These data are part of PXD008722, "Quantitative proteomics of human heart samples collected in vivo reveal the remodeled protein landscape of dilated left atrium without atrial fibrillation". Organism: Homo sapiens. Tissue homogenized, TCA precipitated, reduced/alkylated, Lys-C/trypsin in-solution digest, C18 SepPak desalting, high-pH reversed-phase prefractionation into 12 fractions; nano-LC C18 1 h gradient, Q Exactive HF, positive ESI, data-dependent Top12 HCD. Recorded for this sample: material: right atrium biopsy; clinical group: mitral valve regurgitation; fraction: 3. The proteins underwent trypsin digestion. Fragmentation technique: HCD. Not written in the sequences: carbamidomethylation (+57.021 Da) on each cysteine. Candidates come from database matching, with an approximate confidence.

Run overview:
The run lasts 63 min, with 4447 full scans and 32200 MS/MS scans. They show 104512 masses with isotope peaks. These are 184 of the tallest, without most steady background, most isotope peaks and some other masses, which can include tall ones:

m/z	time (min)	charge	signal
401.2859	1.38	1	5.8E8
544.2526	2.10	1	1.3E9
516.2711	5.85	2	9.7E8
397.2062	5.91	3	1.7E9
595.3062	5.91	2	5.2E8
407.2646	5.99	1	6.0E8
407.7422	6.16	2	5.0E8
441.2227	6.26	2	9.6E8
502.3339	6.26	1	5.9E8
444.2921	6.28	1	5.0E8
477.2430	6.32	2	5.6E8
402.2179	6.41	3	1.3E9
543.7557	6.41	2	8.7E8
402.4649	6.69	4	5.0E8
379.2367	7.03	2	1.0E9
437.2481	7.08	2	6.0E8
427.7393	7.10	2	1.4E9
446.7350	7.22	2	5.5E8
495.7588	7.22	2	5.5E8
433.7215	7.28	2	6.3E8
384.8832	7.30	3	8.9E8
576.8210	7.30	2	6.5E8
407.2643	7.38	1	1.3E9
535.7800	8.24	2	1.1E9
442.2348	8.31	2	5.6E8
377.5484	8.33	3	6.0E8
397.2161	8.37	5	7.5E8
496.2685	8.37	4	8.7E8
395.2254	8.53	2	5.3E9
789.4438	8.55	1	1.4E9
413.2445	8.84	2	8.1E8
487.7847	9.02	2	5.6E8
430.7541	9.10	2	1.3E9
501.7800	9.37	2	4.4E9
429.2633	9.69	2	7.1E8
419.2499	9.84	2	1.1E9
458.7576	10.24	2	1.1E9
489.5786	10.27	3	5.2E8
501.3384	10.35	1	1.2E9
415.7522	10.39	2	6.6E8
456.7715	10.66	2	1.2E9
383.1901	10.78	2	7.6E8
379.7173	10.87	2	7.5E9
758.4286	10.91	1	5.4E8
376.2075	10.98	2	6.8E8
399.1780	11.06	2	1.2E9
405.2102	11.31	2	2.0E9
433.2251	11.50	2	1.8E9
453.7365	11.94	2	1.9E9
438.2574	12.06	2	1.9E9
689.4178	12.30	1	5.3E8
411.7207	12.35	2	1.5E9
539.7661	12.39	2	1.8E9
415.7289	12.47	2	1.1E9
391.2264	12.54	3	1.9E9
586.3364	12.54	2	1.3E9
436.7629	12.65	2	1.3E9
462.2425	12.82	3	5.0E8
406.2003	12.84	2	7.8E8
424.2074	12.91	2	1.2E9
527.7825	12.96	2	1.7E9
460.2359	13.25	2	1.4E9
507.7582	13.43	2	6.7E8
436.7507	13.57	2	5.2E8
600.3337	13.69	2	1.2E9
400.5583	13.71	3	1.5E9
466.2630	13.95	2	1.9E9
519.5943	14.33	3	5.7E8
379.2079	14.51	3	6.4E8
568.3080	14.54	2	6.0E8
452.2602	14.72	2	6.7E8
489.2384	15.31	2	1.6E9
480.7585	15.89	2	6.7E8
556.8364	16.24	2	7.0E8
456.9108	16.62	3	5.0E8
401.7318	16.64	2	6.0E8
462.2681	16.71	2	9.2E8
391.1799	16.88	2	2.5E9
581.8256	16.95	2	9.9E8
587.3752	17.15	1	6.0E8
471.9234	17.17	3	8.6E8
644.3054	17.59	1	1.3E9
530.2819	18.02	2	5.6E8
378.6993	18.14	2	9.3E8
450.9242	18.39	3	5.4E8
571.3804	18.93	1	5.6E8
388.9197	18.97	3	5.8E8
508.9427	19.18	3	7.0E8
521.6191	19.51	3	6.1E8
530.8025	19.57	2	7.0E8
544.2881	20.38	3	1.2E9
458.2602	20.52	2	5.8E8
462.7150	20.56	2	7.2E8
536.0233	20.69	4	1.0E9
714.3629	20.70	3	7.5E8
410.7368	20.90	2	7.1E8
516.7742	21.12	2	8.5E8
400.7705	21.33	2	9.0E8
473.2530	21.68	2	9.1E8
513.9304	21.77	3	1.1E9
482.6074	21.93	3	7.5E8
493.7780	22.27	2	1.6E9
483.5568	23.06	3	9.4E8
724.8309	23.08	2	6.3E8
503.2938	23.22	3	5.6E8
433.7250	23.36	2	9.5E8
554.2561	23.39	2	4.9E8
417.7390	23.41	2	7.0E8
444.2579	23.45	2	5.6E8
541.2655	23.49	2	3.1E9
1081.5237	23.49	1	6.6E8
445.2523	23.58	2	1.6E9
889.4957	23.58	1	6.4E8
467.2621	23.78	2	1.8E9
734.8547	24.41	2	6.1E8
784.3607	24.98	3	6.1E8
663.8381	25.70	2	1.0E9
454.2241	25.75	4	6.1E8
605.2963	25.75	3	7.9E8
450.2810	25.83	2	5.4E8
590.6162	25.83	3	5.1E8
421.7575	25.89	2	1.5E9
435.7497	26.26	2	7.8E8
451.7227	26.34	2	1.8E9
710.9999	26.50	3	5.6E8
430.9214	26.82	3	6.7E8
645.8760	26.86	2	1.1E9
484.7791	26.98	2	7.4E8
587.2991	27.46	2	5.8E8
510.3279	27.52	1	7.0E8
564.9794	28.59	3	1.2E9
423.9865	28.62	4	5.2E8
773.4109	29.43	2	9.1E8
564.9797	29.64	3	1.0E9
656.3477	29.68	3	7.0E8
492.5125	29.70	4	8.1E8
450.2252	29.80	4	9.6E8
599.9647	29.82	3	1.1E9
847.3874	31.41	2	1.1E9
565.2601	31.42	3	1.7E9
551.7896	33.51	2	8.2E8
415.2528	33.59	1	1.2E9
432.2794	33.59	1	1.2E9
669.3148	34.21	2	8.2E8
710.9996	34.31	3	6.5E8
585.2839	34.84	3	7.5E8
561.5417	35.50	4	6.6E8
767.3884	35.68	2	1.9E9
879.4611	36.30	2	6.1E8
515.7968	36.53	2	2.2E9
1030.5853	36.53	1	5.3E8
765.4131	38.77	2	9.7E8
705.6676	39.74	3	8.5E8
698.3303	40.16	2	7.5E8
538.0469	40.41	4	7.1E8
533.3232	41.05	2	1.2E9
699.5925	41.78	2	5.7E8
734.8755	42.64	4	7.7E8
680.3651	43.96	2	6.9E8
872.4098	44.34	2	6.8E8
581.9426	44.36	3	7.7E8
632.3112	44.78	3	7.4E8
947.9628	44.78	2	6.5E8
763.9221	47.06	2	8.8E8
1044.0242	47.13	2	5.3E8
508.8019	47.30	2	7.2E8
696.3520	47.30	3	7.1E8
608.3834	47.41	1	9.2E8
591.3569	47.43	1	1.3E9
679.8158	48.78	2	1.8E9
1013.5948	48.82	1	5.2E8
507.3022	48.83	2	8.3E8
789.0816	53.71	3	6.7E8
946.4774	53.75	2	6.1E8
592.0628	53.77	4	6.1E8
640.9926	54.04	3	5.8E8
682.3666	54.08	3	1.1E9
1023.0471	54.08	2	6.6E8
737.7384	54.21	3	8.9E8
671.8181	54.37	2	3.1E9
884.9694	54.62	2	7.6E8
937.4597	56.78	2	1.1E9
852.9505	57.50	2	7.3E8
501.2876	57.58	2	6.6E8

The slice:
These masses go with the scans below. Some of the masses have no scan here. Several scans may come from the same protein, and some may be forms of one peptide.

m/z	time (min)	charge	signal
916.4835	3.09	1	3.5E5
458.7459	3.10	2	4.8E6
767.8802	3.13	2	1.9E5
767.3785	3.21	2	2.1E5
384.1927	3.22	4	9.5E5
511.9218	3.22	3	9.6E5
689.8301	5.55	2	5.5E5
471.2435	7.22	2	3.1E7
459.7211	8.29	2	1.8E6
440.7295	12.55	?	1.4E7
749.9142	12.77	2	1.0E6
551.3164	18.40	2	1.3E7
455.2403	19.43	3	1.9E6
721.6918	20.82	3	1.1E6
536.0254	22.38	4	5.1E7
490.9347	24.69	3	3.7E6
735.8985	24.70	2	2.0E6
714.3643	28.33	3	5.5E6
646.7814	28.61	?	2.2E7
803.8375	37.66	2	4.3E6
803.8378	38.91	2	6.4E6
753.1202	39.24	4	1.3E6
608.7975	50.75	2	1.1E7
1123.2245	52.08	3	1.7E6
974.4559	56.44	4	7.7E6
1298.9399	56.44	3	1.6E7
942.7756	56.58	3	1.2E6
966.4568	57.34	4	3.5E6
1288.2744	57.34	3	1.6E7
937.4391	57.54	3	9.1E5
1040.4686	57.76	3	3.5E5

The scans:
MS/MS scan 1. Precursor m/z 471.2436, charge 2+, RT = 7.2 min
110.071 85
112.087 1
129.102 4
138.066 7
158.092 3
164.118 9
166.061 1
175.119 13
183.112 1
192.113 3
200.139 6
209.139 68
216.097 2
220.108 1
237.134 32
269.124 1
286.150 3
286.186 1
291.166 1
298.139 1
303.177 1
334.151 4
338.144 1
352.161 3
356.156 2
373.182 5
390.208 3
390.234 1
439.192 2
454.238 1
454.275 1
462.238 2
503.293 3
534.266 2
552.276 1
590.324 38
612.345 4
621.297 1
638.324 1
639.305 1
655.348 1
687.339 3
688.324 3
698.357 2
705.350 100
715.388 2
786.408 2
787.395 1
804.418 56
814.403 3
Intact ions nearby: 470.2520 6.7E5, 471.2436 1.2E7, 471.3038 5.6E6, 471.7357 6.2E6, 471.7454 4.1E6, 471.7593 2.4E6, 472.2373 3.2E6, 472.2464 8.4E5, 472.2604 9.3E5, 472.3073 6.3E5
Matched peaks:
175.119  y1 +R
303.177  y2 +Q
390.208  y3 +S
503.293  y4 +L
590.324  y5 +S
705.350  y6 +D
804.418  y7 +V
237.134  b2 +HV
352.161  b3 +D
439.192  b4 +S
552.276  b5 +L
639.305  b6 +S
158.092  y1-NH3
286.150  y2-NH3
373.182  y3-NH3
687.339  y6-H2O
688.324  y6-NH3
786.408  y7-H2O
787.395  y7-NH3
334.151  b3-H2O
534.266  b5-H2O
621.297  b6-H2O
209.139  a2
462.238  prec-H2O²⁺
216.097  int. SQ
110.071  imm. H
112.087  imm. R-NH3
Top candidate: HVDSLSQR (0.99)

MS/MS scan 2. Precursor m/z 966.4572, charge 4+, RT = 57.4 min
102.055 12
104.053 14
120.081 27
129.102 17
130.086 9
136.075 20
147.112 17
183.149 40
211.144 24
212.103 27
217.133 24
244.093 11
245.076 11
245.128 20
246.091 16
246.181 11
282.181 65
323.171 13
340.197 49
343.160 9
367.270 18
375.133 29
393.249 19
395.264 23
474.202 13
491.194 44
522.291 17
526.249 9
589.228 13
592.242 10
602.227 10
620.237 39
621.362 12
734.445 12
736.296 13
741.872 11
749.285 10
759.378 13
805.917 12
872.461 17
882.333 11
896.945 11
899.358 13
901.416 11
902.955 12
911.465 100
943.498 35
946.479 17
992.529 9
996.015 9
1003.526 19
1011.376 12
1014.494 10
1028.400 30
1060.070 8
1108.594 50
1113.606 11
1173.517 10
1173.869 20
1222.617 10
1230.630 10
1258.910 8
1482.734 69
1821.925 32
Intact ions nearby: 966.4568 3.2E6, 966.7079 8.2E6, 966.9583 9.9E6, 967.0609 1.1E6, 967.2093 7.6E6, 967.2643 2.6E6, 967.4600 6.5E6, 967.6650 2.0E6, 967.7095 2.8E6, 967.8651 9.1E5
Matched peaks:
147.112  y1 +K
246.181  y2 +V
393.249  y3 +F
522.291  y4 +E
621.362  y5 +V
734.445  y6 +L
992.529  y8 +EE
1222.617  y10 +TE
1482.734  y12 +PY
741.872  y12²⁺
805.917  y13²⁺ +K
1821.925  y15 +PN
911.465  y15²⁺
1003.526  y17²⁺ +AI
1060.070  y18²⁺ +I
1108.594  y19²⁺ +P
1230.630  y21²⁺ +DE
246.091  b2 +MN
375.133  b3 +E
474.202  b4 +V
589.228  b5 +D
736.296  b6 +F
899.358  b7 +Y
1028.400  b8 +E
129.102  y1-H2O
130.086  y1-NH3
902.955  y15-NH3²⁺
882.333  b7-NH3
1011.376  b8-NH3
183.149  int. PI-CO
211.144  int. PI
212.103  int. PN
217.133  int. PF-CO
244.093  int. NE
245.076  int. DE
245.128  int. PF
282.181  int. PIA
340.197  int. PNK
343.160  int. NEV
395.264  int. PIAI
491.194  int. PFMD
620.237  int. PFMDE
102.055  imm. E
104.053  imm. M
120.081  imm. F
136.075  imm. Y
Top candidate: MNEVDFYEPFMDEPIAIPNKPYTEEELVEFVK (0.99)

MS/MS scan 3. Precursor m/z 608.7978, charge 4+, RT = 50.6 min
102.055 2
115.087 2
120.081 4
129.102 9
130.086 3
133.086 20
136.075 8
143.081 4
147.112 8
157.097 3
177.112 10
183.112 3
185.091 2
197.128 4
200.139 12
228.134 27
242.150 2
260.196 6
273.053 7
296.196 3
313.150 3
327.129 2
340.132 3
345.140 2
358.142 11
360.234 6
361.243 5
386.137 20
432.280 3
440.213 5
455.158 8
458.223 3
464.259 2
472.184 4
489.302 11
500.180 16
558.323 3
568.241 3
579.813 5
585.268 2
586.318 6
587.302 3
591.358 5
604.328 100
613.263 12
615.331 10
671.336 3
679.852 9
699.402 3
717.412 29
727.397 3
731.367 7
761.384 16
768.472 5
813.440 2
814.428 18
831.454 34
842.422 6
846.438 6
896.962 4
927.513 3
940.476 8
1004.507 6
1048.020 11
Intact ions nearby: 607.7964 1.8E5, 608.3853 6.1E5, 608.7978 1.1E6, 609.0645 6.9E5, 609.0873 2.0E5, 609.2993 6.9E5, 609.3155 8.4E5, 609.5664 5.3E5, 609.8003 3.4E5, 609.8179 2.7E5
Matched peaks: no ion series assigned
Top candidate: no peptide assigned

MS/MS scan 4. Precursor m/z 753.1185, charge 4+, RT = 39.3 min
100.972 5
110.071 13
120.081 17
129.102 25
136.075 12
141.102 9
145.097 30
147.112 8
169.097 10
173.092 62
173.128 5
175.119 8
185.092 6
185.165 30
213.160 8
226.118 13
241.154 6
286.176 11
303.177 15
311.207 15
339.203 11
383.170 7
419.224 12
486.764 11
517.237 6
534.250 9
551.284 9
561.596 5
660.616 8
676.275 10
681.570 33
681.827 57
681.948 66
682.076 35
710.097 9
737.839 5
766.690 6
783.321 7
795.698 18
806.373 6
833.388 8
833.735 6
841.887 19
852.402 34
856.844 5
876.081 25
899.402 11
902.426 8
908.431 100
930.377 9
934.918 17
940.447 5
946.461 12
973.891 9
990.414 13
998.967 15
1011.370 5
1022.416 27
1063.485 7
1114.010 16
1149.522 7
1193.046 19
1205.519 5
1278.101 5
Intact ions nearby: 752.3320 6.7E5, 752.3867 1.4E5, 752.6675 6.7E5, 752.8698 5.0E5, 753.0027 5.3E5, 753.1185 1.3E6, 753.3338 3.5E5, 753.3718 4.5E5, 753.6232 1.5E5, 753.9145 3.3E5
Matched peaks:
175.119  y1 +R
303.177  y2 +Q
486.764  y8²⁺
551.284  y9²⁺ +E
737.839  y12²⁺ +EED
806.373  y13²⁺ +H
841.887  y14²⁺ +A
561.596  y14³⁺
899.402  y15²⁺ +D
934.918  y16²⁺ +A
998.967  y17²⁺ +K
1063.485  y18²⁺ +E
1114.010  y19²⁺ +T
1149.522  y20²⁺ +A
766.690  y20³⁺
1193.046  y21²⁺ +S
795.698  y21³⁺
833.388  y22³⁺ +L
1278.101  y23²⁺ +G
852.402  y23³⁺
876.081  y24³⁺ +A
908.431  y25³⁺ +P
173.092  b2 +TA
286.176  b3 +L
145.097  a2
141.102  int. PA-CO
169.097  int. PA
226.118  int. PAG
339.203  int. LPAG
110.071  imm. H
Top candidate: TALPAGLSATEKADAHEEDELRAAEEQR selected as M+1 (0.99)

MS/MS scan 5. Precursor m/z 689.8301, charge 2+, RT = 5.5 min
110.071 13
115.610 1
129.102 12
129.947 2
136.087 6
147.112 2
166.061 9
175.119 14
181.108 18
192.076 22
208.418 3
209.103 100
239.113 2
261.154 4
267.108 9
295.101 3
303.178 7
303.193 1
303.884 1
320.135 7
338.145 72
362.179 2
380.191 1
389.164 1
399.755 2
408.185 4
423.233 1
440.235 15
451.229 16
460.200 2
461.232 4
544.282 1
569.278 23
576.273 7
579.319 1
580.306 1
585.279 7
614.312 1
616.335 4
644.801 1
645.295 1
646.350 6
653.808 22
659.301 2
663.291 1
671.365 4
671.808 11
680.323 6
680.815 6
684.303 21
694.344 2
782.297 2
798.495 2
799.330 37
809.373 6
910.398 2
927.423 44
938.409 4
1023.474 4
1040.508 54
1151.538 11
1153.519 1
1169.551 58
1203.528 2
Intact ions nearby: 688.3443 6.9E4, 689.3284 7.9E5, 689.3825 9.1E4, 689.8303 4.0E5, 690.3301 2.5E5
Matched peaks:
175.119  y1 +R
303.178  y2 +Q
440.235  y3 +H
569.278  y4 +E
684.303  y5 +D
799.330  y6 +D
927.423  y7 +K
1040.508  y8 +L
1169.551  y9 +E
585.279  y9²⁺
653.808  y10²⁺ +H
209.103  b2 +AH
338.145  b3 +E
451.229  b4 +L
579.319  b5 +K
694.344  b6 +D
809.373  b7 +D
938.409  b8 +E
1203.528  b10 +HQ
782.297  y6-NH3
910.398  y7-NH3
1023.474  y8-NH3
1151.538  y9-H2O
576.273  y9-H2O²⁺
644.801  y10-H2O²⁺
645.295  y10-NH3²⁺
320.135  b3-H2O
181.108  a2
423.233  a4
680.323  prec-H2O²⁺
680.815  prec-NH3²⁺
239.113  int. HE-CO
267.108  int. HE
362.179  int. HEL-H2O
380.191  int. HEL
110.071  imm. H
Top candidate: AHELKDDEHQR selected as M+1 (0.99)

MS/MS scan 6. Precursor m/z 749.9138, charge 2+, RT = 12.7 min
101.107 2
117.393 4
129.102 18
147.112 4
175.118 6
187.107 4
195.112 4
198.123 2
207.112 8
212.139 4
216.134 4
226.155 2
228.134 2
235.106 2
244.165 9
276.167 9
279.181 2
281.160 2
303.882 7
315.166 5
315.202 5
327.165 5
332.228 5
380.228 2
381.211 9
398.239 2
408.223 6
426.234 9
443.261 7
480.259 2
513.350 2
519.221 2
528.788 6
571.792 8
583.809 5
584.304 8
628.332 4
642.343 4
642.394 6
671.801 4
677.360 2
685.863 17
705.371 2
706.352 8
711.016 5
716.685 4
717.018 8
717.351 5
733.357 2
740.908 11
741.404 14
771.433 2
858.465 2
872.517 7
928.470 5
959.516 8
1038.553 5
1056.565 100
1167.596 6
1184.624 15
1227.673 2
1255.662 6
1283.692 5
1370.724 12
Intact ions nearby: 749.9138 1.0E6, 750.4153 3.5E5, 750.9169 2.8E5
Matched peaks:
147.112  y1 +K
244.165  y2 +P
513.350  y4 +RI
642.394  y5 +E
771.433  y6 +E
858.465  y7 +S
959.516  y8 +T
480.259  y8²⁺
1056.565  y9 +P
528.788  y9²⁺
1184.624  y10 +Q
1283.692  y11 +V
642.343  y11²⁺
1370.724  y12 +S
685.863  y12²⁺
216.134  b2 +KS
315.202  b3 +V
443.261  b4 +Q
571.792  b10²⁺
1255.662  b11 +I
628.332  b11²⁺
129.102  y1-H2O
226.155  y2-H2O
1038.553  y9-H2O
1167.596  y10-NH3
583.809  y10-H2O²⁺
584.304  y10-NH3²⁺
677.360  y12-NH3²⁺
198.123  b2-H2O
426.234  b4-NH3
101.107  a1
1227.673  a11
740.908  prec-H2O²⁺
741.404  prec-NH3²⁺
187.107  int. SV
228.134  int. VQ
315.166  int. SVQ
327.165  int. QPT
Top candidate: KSVQPTSEERIPK (0.99)

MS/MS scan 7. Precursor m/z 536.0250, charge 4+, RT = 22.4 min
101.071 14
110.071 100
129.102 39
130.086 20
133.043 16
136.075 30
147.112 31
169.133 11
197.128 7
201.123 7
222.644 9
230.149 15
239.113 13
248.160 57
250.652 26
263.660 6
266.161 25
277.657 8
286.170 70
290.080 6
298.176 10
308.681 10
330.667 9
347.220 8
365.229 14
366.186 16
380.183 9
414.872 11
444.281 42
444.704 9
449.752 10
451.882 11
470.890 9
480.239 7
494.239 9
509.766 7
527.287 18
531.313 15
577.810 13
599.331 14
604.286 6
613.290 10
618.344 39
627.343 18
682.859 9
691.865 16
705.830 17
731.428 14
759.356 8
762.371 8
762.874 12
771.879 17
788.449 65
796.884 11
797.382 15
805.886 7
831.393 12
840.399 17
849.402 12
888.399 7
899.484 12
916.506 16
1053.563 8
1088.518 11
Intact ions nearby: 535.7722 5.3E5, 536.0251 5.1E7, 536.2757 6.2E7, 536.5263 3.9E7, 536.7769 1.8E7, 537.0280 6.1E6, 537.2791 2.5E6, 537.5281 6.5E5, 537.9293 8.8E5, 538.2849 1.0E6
Matched peaks:
147.112  y1 +K
248.160  y2 +T
444.281  y4 +PV
222.644  y4²⁺
531.313  y5 +S
618.344  y6 +S
731.428  y7 +L
788.449  y8 +G
916.506  y9 +Q
1053.563  y10 +H
527.287  y10²⁺
577.810  y11²⁺ +T
627.343  y12²⁺ +V
691.865  y13²⁺ +E
771.879  y14²⁺ +C
266.161  b2 +HK
365.229  b3 +V
599.331  b5 +YA
759.356  b6 +C
380.183  b6²⁺
888.399  b7 +E
444.704  b7²⁺
494.239  b8²⁺ +V
1088.518  b9 +T
613.290  b10²⁺ +H
451.882  b11³⁺ +Q
705.830  b12²⁺ +G
470.890  b12³⁺
762.371  b13²⁺ +L
805.886  b14²⁺ +S
849.402  b15²⁺ +S
129.102  y1-H2O
130.086  y1-NH3
230.149  y2-H2O
899.484  y9-NH3
449.752  y9-H2O²⁺
682.859  y13-H2O²⁺
762.874  y14-H2O²⁺
347.220  b3-H2O
604.286  b10-H2O²⁺
796.884  b14-H2O²⁺
797.382  b14-NH3²⁺
840.399  b15-H2O²⁺
169.133  int. PV-CO
197.128  int. PV
201.123  int. VT
239.113  int. TH
290.080  int. CE
298.176  int. PVT
101.071  imm. Q
110.071  imm. H
133.043  imm. C(cam)
136.075  imm. Y
Top candidate: HKVYACEVTHQGLSSPVTK (0.99)

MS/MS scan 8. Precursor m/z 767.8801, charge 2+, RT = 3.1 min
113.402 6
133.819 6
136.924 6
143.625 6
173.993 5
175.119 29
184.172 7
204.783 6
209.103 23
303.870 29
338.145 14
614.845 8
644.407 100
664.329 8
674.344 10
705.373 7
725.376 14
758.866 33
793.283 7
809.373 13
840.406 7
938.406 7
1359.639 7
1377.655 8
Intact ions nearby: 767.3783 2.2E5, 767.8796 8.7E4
Matched peaks:
175.119  y1 +R
725.376  y5
840.406  y6 +D
209.103  b2 +AH
338.145  b3 +E
809.373  b7
1359.639  b11
758.866  prec-NH3²⁺
Top candidate: AHELKDDEHQRR selected as M+1 (0.99)

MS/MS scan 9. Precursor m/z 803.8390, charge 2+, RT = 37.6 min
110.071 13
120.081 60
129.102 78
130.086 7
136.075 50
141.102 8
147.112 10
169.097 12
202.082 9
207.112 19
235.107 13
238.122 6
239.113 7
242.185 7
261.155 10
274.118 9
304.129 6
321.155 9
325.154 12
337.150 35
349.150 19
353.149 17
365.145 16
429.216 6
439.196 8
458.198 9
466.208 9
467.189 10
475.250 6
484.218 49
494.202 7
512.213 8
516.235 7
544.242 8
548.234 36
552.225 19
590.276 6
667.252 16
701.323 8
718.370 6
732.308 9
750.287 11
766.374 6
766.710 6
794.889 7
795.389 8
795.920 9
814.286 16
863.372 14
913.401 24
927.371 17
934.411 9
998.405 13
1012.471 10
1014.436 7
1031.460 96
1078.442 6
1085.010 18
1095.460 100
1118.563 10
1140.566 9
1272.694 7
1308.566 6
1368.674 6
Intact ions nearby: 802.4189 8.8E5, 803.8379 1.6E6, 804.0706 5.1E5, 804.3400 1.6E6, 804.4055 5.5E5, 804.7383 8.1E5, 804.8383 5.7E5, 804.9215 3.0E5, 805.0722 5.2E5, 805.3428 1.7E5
Matched peaks:
147.112  y1 +K
261.155  y2 +N
552.225  y4 +CM
667.252  y5 +D
814.286  y6 +M(ox)
927.371  y7 +L
998.405  y8 +A
1095.460  y9 +P
548.234  y9²⁺
235.107  b2 +FS
349.150  b4 +GG
512.213  b5 +Y
129.102  y1-H2O
130.086  y1-NH3
750.287  y6-CH4SO
863.372  y7-CH4SO
934.411  y8-CH4SO
1031.460  y9-CH4SO
1078.442  y9-NH3
516.235  y9-CH4SO²⁺
1308.566  y12-CH4SO
274.118  b3-H2O
494.202  b5-H2O
207.112  a2
321.155  a4
484.218  a5
141.102  int. PA-CO
169.097  int. PA
202.082  int. SGG
365.145  int. SGGY
429.216  int. PALM(ox)
544.242  int. PALM(ox)D
120.081  imm. F
136.075  imm. Y
Top candidate: FSGGYPALM(ox)DCMNK (0.99)

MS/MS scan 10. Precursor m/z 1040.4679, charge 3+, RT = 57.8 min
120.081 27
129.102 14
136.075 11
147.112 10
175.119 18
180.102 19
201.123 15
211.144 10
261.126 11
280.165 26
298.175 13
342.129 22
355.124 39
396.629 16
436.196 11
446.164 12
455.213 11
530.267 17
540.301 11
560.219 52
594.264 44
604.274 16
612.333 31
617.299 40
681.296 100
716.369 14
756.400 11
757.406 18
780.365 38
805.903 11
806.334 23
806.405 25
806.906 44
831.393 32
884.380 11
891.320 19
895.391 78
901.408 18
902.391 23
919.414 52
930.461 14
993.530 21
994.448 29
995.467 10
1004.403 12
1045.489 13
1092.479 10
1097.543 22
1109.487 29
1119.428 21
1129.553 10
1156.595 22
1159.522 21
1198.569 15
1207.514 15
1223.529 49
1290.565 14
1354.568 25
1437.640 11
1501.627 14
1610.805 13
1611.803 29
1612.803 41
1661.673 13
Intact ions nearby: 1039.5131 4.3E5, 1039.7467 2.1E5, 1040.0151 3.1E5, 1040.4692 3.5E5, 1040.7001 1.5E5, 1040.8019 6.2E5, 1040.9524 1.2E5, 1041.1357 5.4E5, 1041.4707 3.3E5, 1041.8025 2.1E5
Matched peaks:
175.119  y1 +R
436.196  y3 +M(ox)N
594.264  y5 +GT
681.296  y6 +S
780.365  y7 +V
895.391  y8 +D
1109.487  y10 +DV
1223.529  y11 +N
1354.568  y12 +M
1501.627  y13 +F
1661.673  y14 +C
261.126  b2 +LM(ox)
604.274  b6
806.334  b8 +SD
919.414  b9 +L
1129.553  b11 +PL
530.267  y5-CH4SO
617.299  y6-CH4SO
716.369  y7-CH4SO
831.393  y8-CH4SO
930.461  y9-CH4SO
1045.489  y10-CH4SO
1290.565  y12-CH4SO
1437.640  y13-CH4SO
901.408  b9-H2O
902.391  b9-NH3
1198.569  b12-H2O
201.123  int. LS
211.144  int. LP
280.165  int. PLS-H2O
298.175  int. PLS
540.301  int. PLSIE
120.081  imm. F
Top candidate: LM(ox)SANASDLPLSIECFMNDVDVSGTM(ox)NR (0.99)

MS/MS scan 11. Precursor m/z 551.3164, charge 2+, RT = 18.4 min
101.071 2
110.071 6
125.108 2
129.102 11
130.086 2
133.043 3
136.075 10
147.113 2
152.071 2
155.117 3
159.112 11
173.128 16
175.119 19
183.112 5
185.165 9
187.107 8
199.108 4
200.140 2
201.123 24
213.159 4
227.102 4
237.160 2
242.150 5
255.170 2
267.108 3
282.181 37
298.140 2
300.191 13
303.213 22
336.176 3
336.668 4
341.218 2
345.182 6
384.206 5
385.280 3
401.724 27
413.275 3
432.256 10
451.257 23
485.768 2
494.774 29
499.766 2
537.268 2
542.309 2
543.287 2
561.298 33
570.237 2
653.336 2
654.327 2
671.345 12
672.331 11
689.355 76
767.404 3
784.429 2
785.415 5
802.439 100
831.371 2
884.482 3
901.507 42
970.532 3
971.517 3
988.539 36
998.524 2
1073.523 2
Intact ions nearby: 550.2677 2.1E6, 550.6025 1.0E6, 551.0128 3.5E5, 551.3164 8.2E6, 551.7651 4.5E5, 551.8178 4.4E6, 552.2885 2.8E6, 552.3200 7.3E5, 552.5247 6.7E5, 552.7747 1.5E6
Matched peaks:
175.119  y1 +R
303.213  y2 +K
432.256  y3 +E
561.298  y4 +E
689.355  y5 +Q
345.182  y5²⁺
802.439  y6 +L
401.724  y6²⁺
901.507  y7 +V
451.257  y7²⁺
988.539  y8 +S
494.774  y8²⁺
201.123  b2 +IS
300.191  b3 +V
413.275  b4 +L
543.287  y4-H2O
671.345  y5-H2O
672.331  y5-NH3
336.176  y5-H2O²⁺
336.668  y5-NH3²⁺
784.429  y6-H2O
785.415  y6-NH3
884.482  y7-NH3
970.532  y8-H2O
971.517  y8-NH3
485.768  y8-H2O²⁺
183.112  b2-H2O
282.181  b3-H2O
173.128  a2
385.280  a4
542.309  prec-H2O²⁺
159.112  int. SV-CO
185.165  int. VL-CO
187.107  int. SV
213.159  int. VL
242.150  int. LQ
341.218  int. VLQ
101.071  imm. Q
Top candidate: ISVLQEEKR (0.70); or LSVLQEEKR (0.25)
I/L variants: identical fragment masses.

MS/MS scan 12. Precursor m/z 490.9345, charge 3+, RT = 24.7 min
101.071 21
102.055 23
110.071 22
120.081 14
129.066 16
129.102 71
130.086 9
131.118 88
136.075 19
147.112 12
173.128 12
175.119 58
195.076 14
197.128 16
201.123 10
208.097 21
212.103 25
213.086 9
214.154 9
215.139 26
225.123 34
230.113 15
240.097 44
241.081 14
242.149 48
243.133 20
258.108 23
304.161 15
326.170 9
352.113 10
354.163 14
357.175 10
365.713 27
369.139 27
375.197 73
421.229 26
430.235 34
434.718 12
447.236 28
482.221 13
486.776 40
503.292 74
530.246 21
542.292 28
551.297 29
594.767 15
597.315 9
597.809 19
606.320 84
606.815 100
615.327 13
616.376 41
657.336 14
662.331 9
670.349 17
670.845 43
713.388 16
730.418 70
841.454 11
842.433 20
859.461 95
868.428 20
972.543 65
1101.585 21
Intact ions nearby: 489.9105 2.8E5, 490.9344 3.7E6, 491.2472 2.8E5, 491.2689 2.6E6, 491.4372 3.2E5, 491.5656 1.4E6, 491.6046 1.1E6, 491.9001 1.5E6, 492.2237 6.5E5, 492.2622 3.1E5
Matched peaks:
175.119  y1 +R
304.161  y2 +E
375.197  y3 +A
503.292  y4 +K
616.376  y5 +L
730.418  y6 +N
365.713  y6²⁺
859.461  y7 +E
430.235  y7²⁺
972.543  y8 +I
486.776  y8²⁺
1101.585  y9 +E
551.297  y9²⁺
615.327  y10²⁺ +Q
242.149  b2 +LQ
713.388  y6-NH3
841.454  y7-H2O
842.433  y7-NH3
421.229  y7-H2O²⁺
542.292  y9-H2O²⁺
606.320  y10-H2O²⁺
606.815  y10-NH3²⁺
670.349  y11-H2O²⁺
670.845  y11-NH3²⁺
225.123  b2-NH3
482.221  b4-NH3
214.154  a2
215.139  int. EI-CO
230.113  int. QE-CO
240.097  int. QE-H2O
243.133  int. EI
258.108  int. QE
357.175  int. IEN
101.071  imm. Q
102.055  imm. E
Top candidate: LQQEIENLKAER (0.99)

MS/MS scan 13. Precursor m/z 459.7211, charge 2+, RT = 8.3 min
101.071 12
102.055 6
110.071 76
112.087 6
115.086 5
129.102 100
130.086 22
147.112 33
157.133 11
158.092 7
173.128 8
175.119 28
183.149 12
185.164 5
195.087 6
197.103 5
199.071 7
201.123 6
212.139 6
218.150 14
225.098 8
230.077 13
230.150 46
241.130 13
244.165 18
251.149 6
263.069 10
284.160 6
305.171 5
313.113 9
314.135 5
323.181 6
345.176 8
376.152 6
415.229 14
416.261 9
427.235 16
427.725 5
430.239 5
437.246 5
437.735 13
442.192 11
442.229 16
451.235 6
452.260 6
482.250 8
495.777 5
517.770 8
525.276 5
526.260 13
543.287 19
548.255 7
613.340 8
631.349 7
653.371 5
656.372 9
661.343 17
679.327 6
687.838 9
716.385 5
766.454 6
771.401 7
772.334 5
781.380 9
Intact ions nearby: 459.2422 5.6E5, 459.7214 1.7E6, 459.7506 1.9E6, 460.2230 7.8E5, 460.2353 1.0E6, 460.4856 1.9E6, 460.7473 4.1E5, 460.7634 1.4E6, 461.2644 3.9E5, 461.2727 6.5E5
Matched peaks:
147.112  y1 +K
244.165  y2 +P
415.229  y4 +GN
543.287  y5 +Q
656.372  y6 +I
771.401  y7 +D
263.069  b2 +M(ox)D
376.152  b3 +I
772.334  b7
129.102  y1-H2O
130.086  y1-NH3
526.260  y5-NH3
199.071  b2-CH4SO
427.725  prec-CH4SO²⁺
101.071  imm. Q
Top candidate: M(ox)DIQGNPK (0.99)

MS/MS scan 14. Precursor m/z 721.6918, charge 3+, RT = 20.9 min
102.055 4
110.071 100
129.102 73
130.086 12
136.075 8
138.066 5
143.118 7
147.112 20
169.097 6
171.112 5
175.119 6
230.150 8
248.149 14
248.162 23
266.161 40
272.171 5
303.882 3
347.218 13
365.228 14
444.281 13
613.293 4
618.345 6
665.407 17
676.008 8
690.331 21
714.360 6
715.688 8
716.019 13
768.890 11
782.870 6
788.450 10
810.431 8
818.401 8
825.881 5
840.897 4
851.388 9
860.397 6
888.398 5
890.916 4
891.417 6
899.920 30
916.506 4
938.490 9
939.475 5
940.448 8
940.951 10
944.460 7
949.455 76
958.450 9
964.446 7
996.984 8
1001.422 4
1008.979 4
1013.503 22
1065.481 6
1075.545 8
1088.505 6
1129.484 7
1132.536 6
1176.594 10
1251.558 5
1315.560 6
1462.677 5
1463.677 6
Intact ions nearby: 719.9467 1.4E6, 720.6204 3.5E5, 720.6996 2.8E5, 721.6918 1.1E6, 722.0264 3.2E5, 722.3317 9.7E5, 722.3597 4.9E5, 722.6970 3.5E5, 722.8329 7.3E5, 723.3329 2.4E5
Matched peaks: no ion series assigned
Top candidate: unidentified

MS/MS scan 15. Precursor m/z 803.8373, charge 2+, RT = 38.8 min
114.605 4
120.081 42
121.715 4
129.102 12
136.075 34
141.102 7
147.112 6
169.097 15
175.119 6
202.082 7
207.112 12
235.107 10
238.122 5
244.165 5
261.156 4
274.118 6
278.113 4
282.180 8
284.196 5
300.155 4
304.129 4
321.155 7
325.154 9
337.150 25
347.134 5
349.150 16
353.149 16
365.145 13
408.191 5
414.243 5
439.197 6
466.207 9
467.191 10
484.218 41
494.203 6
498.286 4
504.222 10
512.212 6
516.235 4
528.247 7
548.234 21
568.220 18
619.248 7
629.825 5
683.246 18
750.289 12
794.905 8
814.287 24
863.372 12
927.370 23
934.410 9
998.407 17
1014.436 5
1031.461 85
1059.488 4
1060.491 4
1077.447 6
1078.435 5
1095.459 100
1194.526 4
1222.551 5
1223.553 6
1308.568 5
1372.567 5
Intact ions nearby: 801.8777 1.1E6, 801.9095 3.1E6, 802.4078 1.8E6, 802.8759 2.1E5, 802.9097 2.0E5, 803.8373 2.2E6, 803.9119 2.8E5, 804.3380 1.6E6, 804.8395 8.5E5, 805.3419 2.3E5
Same precursor as scan 9. A modification may sit on another residue here, which would move the fragments between the two sites. Shared peaks include scan 9's b5, y1, y2, y6, y7, y8, y9 and y9²⁺.
Matched peaks:
147.112  y1 +K
261.156  y2 +N
408.191  y3 +M(ox)
568.220  y4 +C
683.246  y5 +D
814.287  y6 +M
927.370  y7 +L
998.407  y8 +A
1095.459  y9 +P
548.234  y9²⁺
1372.567  y12 +GGY
235.107  b2 +FS
349.150  b4 +GG
512.212  b5 +Y
129.102  y1-H2O
504.222  y4-CH4SO
619.248  y5-CH4SO
750.289  y6-CH4SO
863.372  y7-CH4SO
934.410  y8-CH4SO
1031.461  y9-CH4SO
1077.447  y9-H2O
1078.435  y9-NH3
516.235  y9-CH4SO²⁺
1194.526  y10-CH4SO
1308.568  y12-CH4SO
274.118  b3-H2O
494.203  b5-H2O
207.112  a2
321.155  a4
484.218  a5
141.102  int. PA-CO
169.097  int. PA
202.082  int. SGG
278.113  int. GGY
282.180  int. PAL
365.145  int. SGGY
528.247  int. PALMD
120.081  imm. F
136.075  imm. Y
Top candidate: FSGGYPALMDCM(ox)NK (0.99)

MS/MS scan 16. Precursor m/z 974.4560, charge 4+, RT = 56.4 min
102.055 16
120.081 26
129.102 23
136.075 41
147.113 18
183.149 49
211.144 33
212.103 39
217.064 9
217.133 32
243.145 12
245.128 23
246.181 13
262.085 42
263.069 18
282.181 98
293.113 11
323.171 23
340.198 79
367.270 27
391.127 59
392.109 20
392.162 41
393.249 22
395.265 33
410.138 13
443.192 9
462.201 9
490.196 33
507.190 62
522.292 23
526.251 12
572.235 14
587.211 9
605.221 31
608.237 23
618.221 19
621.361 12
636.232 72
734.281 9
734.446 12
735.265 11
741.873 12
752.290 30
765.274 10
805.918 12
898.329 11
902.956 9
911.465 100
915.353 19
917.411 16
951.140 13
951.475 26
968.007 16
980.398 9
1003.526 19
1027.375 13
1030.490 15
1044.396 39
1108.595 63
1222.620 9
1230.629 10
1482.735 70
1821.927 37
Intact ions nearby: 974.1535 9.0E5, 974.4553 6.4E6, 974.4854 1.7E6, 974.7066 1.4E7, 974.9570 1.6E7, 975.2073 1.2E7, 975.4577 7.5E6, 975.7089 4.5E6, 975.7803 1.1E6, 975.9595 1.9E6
Against scan 2, the neutral mass is about 32.00 Da heavier. Recurring here: scan 2's y12, y12²⁺, y13²⁺, y15, y15²⁺, y17²⁺, y19²⁺ and y21²⁺.
Matched peaks:
147.113  y1 +K
246.181  y2 +V
393.249  y3 +F
522.292  y4 +E
621.361  y5 +V
734.446  y6 +L
1222.620  y10
1482.735  y12 +PY
741.873  y12²⁺
805.918  y13²⁺ +K
1821.927  y15 +PN
911.465  y15²⁺
968.007  y16²⁺ +I
1003.526  y17²⁺ +A
1108.595  y19²⁺ +PI
1230.629  y21²⁺ +DE
951.140  y24³⁺ +PFM(ox)
262.085  b2 +M(ox)N
391.127  b3 +E
490.196  b4 +V
605.221  b5 +D
752.290  b6 +F
915.353  b7 +Y
1044.396  b8 +E
129.102  y1-H2O
902.956  y15-NH3²⁺
587.211  b5-H2O
734.281  b6-H2O
735.265  b6-NH3
898.329  b7-NH3
980.398  b8-CH4SO
1027.375  b8-NH3
462.201  a4
183.149  int. PI-CO
211.144  int. PI
212.103  int. PN
217.133  int. PF-CO
243.145  int. NK
245.128  int. PF
263.069  int. M(ox)D
282.181  int. PIA
293.113  int. YE
340.198  int. PNK
392.109  int. M(ox)DE
392.162  int. PFM(ox)
395.265  int. PIAI
410.138  int. FM(ox)D
507.190  int. PFM(ox)D
636.232  int. PFM(ox)DE
102.055  imm. E
120.081  imm. F
136.075  imm. Y
951.475  y24³⁺ 13C
Top candidate: M(ox)NEVDFYEPFM(ox)DEPIAIPNKPYTEEELVEFVK (0.99)

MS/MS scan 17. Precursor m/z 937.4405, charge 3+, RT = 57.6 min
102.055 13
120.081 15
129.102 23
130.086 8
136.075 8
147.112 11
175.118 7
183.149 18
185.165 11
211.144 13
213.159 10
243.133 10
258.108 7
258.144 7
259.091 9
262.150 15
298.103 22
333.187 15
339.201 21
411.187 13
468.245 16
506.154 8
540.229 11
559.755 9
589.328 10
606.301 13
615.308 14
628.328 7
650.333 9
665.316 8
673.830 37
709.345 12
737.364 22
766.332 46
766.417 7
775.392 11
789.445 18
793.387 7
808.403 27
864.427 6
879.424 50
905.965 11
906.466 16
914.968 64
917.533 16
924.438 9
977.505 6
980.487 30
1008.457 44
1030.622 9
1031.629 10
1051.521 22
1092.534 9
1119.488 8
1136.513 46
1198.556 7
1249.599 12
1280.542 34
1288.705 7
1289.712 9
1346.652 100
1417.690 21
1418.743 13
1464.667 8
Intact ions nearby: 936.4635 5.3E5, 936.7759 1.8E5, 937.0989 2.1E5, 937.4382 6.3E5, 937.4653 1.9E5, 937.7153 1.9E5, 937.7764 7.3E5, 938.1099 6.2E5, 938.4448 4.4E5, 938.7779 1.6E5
Matched peaks:
175.118  y1 +R
262.150  y2 +S
333.187  y3 +A
606.301  y5 +CL
766.332  y6 +C
1008.457  y8 +EI
1136.513  y9 +Q
1249.599  y10 +L
1346.652  y11 +P
673.830  y11²⁺
1417.690  y12 +A
709.345  y12²⁺
213.159  b2 +LV
628.328  b7
775.392  b8 +F
1280.542  b13
1464.667  b15 +IA
1119.488  y9-NH3
559.755  y9-H2O²⁺
665.316  y11-NH3²⁺
185.165  a2
183.149  int. PL-CO
211.144  int. PL
243.133  int. EI
258.108  int. QE
339.201  int. PLQ
468.245  int. PLQE
102.055  imm. E
120.081  imm. F
Top candidate: LVATDGAFSMDGDIAPLQEICCLASR (0.99)

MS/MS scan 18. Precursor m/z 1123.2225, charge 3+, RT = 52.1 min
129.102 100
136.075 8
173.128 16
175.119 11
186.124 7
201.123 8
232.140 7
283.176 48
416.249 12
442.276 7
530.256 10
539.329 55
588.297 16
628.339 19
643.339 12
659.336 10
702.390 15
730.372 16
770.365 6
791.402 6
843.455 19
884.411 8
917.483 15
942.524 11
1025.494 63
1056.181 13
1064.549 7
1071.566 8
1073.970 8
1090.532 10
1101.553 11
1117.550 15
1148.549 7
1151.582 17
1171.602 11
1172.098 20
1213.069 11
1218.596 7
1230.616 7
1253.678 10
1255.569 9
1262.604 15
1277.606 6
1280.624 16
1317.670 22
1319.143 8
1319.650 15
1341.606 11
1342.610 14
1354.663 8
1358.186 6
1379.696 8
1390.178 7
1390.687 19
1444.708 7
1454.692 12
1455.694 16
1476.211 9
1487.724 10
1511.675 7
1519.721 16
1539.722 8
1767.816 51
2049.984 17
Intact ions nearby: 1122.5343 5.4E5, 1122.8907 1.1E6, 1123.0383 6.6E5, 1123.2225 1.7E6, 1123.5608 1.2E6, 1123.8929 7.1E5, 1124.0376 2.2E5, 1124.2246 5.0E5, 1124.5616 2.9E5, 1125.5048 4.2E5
Matched peaks:
175.119  y1 +R
232.140  y2 +G
442.276  y4 +PL
539.329  y5 +P
702.390  y6 +Y
917.483  y8 +SQ
1064.549  y9 +F
1151.582  y10 +S
1280.624  y11 +E
1379.696  y12 +V
1539.722  y13 +C
770.365  y13²⁺
1767.816  y15 +PM
884.411  y15²⁺
2049.984  y18 +PGK
1025.494  y18²⁺
1148.549  y20²⁺ +M(ox)V
1213.069  y21²⁺ +E
1262.604  y22²⁺ +V
1319.143  y23²⁺ +I
1354.663  y24²⁺ +A
1390.178  y25²⁺ +A
1476.211  y27²⁺ +GD
1519.721  y28²⁺ +S
1056.181  y29³⁺ +K
201.123  b2 +SL
416.249  b4 +KS
588.297  b6 +GD
659.336  b7 +A
730.372  b8 +A
843.455  b9 +I
942.524  b10 +V
1071.566  b11 +E
1218.596  b12 +M(ox)
1317.670  b13 +V
1358.186  y25-CH4SO²⁺
1487.724  y28-CH4SO²⁺
1253.678  b13-CH4SO
173.128  a2
1101.553  prec-CH4SO³⁺
186.124  int. GK
283.176  int. PGK
136.075  imm. Y
1319.650  y23²⁺ 13C
1390.687  y25²⁺ 13C
Top candidate: SLKSGDAAIVEM(ox)VPGKPMCVESFSQYPPLGR selected as M+1 (0.99)

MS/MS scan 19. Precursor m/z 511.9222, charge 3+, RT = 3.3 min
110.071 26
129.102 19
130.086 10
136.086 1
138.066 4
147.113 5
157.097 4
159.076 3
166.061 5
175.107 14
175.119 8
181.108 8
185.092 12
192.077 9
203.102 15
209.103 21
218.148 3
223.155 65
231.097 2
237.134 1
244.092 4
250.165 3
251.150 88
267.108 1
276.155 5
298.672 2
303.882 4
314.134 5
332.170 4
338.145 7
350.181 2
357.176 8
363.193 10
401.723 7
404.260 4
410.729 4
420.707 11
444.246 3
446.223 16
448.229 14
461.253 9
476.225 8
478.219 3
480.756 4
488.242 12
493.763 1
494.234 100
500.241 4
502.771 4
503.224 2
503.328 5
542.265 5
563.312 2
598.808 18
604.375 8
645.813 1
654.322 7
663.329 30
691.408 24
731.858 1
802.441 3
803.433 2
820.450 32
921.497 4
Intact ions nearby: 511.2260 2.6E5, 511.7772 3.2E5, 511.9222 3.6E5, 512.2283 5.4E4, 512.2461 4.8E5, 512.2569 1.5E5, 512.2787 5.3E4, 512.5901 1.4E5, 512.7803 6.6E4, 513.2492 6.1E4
Matched peaks:
175.119  y1 +R
298.672  y4²⁺ +HQR
363.193  y5²⁺ +E
420.707  y6²⁺ +D
478.219  y7²⁺ +D
542.265  y8²⁺ +K
598.808  y9²⁺ +L
663.329  y10²⁺ +E
731.858  y11²⁺ +H
488.242  y11³⁺
209.103  b2 +AH
338.145  b3 +E
654.322  y10-H2O²⁺
181.108  a2
110.071  imm. H
Top candidate: AHELKDDEHQRR (0.99)

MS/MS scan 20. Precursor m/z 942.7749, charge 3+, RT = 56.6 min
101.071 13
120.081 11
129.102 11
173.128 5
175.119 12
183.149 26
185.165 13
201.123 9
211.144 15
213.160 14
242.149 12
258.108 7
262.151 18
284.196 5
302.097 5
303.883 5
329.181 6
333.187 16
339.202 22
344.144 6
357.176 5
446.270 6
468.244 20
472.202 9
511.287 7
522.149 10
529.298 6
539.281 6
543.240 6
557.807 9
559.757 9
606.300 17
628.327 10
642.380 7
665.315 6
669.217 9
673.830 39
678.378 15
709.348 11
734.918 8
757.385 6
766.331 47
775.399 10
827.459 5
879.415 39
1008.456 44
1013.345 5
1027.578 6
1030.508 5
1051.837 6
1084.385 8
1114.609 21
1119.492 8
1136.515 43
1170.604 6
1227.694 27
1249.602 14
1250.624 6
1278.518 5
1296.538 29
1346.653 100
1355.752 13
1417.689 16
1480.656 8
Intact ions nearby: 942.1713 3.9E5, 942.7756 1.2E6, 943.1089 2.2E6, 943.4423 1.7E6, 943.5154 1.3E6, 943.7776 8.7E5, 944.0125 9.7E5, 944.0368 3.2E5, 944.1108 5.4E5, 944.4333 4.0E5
Against scan 17, this peptide measures about 16.00 Da heavier. Shared peaks include that scan's y6, y8, y9, y10, y11, y11²⁺, y12 and y12²⁺. Moved by the same mass: that scan's b13 to 1296.538, b15 to 1480.656.
Matched peaks:
175.119  y1 +R
262.151  y2 +S
333.187  y3 +A
446.270  y4 +L
606.300  y5 +C
766.331  y6 +C
879.415  y7 +I
1008.456  y8 +E
1136.515  y9 +Q
1249.602  y10 +L
1346.653  y11 +P
673.830  y11²⁺
1417.689  y12 +A
709.348  y12²⁺
213.160  b2 +LV
284.196  b3 +A
628.327  b7
775.399  b8 +F
1296.538  b13
1480.656  b15 +IA
1119.492  y9-NH3
559.757  y9-H2O²⁺
665.315  y11-NH3²⁺
539.281  b6-H2O
757.385  b8-H2O
1278.518  b13-H2O
185.165  a2
183.149  int. PL-CO
211.144  int. PL
242.149  int. LQ
258.108  int. QE
339.202  int. PLQ
357.176  int. GDIA
468.244  int. PLQE
101.071  imm. Q
120.081  imm. F
Top candidate: LVATDGAFSM(ox)DGDIAPLQEICCLASR (0.99)

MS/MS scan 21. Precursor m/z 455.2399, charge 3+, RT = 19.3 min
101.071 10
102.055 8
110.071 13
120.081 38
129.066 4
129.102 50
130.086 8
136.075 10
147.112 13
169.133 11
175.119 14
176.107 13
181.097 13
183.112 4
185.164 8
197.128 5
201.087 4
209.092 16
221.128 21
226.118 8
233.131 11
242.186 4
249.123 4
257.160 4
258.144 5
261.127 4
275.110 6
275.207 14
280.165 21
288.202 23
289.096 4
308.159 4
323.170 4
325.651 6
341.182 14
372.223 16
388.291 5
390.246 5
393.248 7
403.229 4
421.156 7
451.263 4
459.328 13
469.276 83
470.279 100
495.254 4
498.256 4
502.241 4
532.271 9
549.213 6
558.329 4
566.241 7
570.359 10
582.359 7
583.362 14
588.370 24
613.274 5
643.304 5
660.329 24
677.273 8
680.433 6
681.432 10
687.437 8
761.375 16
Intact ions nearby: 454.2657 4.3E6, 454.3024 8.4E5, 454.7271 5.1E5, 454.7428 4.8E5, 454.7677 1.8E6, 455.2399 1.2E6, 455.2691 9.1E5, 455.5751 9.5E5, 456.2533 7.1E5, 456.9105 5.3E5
Matched peaks:
147.112  y1 +K
275.207  y2 +K
388.291  y3 +I
459.328  y4 +A
588.370  y5 +E
687.437  y6 +V
261.127  b2 +M(ox)I
421.156  b3 +C
549.213  b4 +Q
677.273  b5 +Q
129.102  y1-H2O
130.086  y1-NH3
570.359  y5-H2O
197.128  b2-CH4SO
613.274  b5-CH4SO
233.131  a2
101.071  imm. Q
102.055  imm. E
Top candidate: M(ox)ICQQVEAIKK (0.99)
Probably co-isolated: EPVLPPQK (2+, m/z 454.27): y3 372.223, y4 469.276, y5 582.359, y6 681.432

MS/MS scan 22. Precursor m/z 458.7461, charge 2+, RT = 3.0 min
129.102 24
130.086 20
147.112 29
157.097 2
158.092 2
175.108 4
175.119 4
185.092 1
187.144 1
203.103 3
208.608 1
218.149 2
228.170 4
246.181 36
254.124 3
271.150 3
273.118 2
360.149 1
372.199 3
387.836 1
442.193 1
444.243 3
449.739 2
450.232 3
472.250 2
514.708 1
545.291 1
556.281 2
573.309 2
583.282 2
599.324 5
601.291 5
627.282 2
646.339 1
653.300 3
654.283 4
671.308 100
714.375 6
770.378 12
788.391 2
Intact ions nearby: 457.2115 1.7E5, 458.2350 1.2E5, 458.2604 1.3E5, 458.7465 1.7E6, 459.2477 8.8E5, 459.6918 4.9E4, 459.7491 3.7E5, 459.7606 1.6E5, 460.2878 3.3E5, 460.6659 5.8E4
Matched peaks:
147.112  y1 +K
246.181  y2 +V
545.291  y5 +PSD
646.339  y6 +T
271.150  b2 +NR
372.199  b3 +T
556.281  b5 +PS
671.308  b6 +D
770.378  b7 +V
129.102  y1-H2O
130.086  y1-NH3
228.170  y2-H2O
254.124  b2-NH3
653.300  b6-H2O
654.283  b6-NH3
449.739  prec-H2O²⁺
450.232  prec-NH3²⁺
157.097  int. PS-CO
185.092  int. PS
Top candidate: NRTPSDVK (0.99)

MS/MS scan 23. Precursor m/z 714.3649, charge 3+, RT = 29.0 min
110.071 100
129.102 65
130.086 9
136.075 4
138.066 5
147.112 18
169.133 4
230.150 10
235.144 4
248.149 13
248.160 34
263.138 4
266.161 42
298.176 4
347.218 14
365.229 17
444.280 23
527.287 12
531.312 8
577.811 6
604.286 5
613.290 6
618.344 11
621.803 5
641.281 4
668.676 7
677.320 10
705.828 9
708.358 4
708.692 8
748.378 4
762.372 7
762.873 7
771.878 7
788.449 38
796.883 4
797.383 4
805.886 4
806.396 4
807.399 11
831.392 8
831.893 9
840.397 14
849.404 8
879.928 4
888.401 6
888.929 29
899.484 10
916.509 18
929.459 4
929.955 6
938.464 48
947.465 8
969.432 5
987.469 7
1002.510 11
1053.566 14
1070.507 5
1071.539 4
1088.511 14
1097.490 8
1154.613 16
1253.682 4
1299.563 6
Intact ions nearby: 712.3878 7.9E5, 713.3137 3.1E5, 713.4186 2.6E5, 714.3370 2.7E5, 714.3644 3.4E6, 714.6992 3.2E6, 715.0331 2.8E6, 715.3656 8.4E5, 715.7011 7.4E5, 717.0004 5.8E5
The same neutral mass as scan 7, in a different charge state, but 7 min later. Shared peaks include that scan's y5, y6, y8, y9, y10, y10²⁺, y11²⁺ and y14²⁺.
Matched peaks:
147.112  y1 +K
248.160  y2 +T
444.280  y4 +PV
531.312  y5 +S
618.344  y6 +S
788.449  y8 +GL
916.509  y9 +Q
1053.566  y10 +H
527.287  y10²⁺
1154.613  y11 +T
577.811  y11²⁺
1253.682  y12 +V
771.878  y14²⁺ +CE
807.399  y15²⁺ +A
888.929  y16²⁺ +Y
938.464  y17²⁺ +V
1002.510  y18²⁺ +K
668.676  y18³⁺
266.161  b2 +HK
365.229  b3 +V
888.401  b7
987.469  b8 +V
1088.511  b9 +T
613.290  b10²⁺ +H
677.320  b11²⁺ +Q
705.828  b12²⁺ +G
762.372  b13²⁺ +L
805.886  b14²⁺ +S
849.404  b15²⁺ +S
947.465  b17²⁺ +PV
129.102  y1-H2O
130.086  y1-NH3
230.150  y2-H2O
899.484  y9-NH3
762.873  y14-H2O²⁺
879.928  y16-H2O²⁺
929.459  y17-H2O²⁺
929.955  y17-NH3²⁺
248.149  b2-H2O
347.218  b3-H2O
1070.507  b9-H2O
604.286  b10-H2O²⁺
796.883  b14-H2O²⁺
840.397  b15-H2O²⁺
708.358  prec-H2O³⁺
708.692  prec-NH3³⁺
235.144  int. VY-CO
263.138  int. VY
298.176  int. PVT
110.071  imm. H
136.075  imm. Y
797.383  b14-H2O²⁺ 13C
Top candidate: HKVYACEVTHQGLSSPVTK (0.99)

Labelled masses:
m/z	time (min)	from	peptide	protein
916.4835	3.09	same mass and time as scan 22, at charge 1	NRTPSDVK	ANP32A (or a close relative)
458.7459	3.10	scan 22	NRTPSDVK	ANP32A (or a close relative)
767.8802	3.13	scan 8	AHELKDDEHQRR selected as M+1	AFG1L
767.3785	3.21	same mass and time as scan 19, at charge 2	AHELKDDEHQRR	AFG1L
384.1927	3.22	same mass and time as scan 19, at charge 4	AHELKDDEHQRR	AFG1L
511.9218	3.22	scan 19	AHELKDDEHQRR	AFG1L
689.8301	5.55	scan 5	AHELKDDEHQR selected as M+1	AFG1L
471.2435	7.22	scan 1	HVDSLSQR	SEPTIN9
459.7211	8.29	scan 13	M(ox)DIQGNPK	MYBPHL
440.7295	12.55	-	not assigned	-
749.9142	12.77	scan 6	KSVQPTSEERIPK	SEPTIN9
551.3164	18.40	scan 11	ISVLQEEKR (I or L uncertain)	KANK1 (or a close relative)
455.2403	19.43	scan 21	M(ox)ICQQVEAIKK	RANBP2 (or a close relative)
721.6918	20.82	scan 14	not assigned	-
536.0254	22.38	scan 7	HKVYACEVTHQGLSSPVTK	Immunoglobulin kappa light chain (P0DOX7) (or a close relative)
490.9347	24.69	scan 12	LQQEIENLKAER	CCDC93
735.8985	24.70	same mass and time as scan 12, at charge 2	LQQEIENLKAER	CCDC93
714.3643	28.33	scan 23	HKVYACEVTHQGLSSPVTK	Immunoglobulin kappa light chain (P0DOX7) (or a close relative)
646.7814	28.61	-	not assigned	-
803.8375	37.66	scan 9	FSGGYPALM(ox)DCMNK	NIPSNAP1
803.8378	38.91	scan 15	FSGGYPALMDCM(ox)NK	NIPSNAP1
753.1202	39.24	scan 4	TALPAGLSATEKADAHEEDELRAAEEQR selected as M+1	CCDC93
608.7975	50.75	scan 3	not assigned	-
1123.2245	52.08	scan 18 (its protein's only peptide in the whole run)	SLKSGDAAIVEM(ox)VPGKPMCVESFSQYPPLGR selected as M+1	EEF1A2 (rests on one peptide)
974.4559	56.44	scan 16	M(ox)NEVDFYEPFM(ox)DEPIAIPNKPYTEEELVEFVK	CASQ2
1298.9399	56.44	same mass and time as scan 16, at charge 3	M(ox)NEVDFYEPFM(ox)DEPIAIPNKPYTEEELVEFVK	CASQ2
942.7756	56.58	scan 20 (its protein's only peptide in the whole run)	LVATDGAFSM(ox)DGDIAPLQEICCLASR	GCAT (rests on one peptide)
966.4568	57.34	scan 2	MNEVDFYEPFMDEPIAIPNKPYTEEELVEFVK	CASQ2
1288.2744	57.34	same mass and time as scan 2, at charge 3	MNEVDFYEPFMDEPIAIPNKPYTEEELVEFVK	CASQ2
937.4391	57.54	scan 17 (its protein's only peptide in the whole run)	LVATDGAFSMDGDIAPLQEICCLASR	GCAT (rests on one peptide)
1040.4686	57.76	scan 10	LM(ox)SANASDLPLSIECFMNDVDVSGTM(ox)NR	HSPA4

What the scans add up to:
- Scans 1 and 6: 2 peptides of Septin-9 (SEPTIN9, Q9UHD8). These scans cover residues 77-84 and 326-338 of its 586 residues.
- Scans 4 and 12: 2 peptides of Coiled-coil domain-containing protein 93 (CCDC93, Q567U6). These scans cover residues 225-252 and 414-425 of its 631 residues.
- Scans 5, 8 and 19: 2 peptides of AFG1-like ATPase (AFG1L, Q8WV93). These scans cover residues 85-96 of its 481 residues.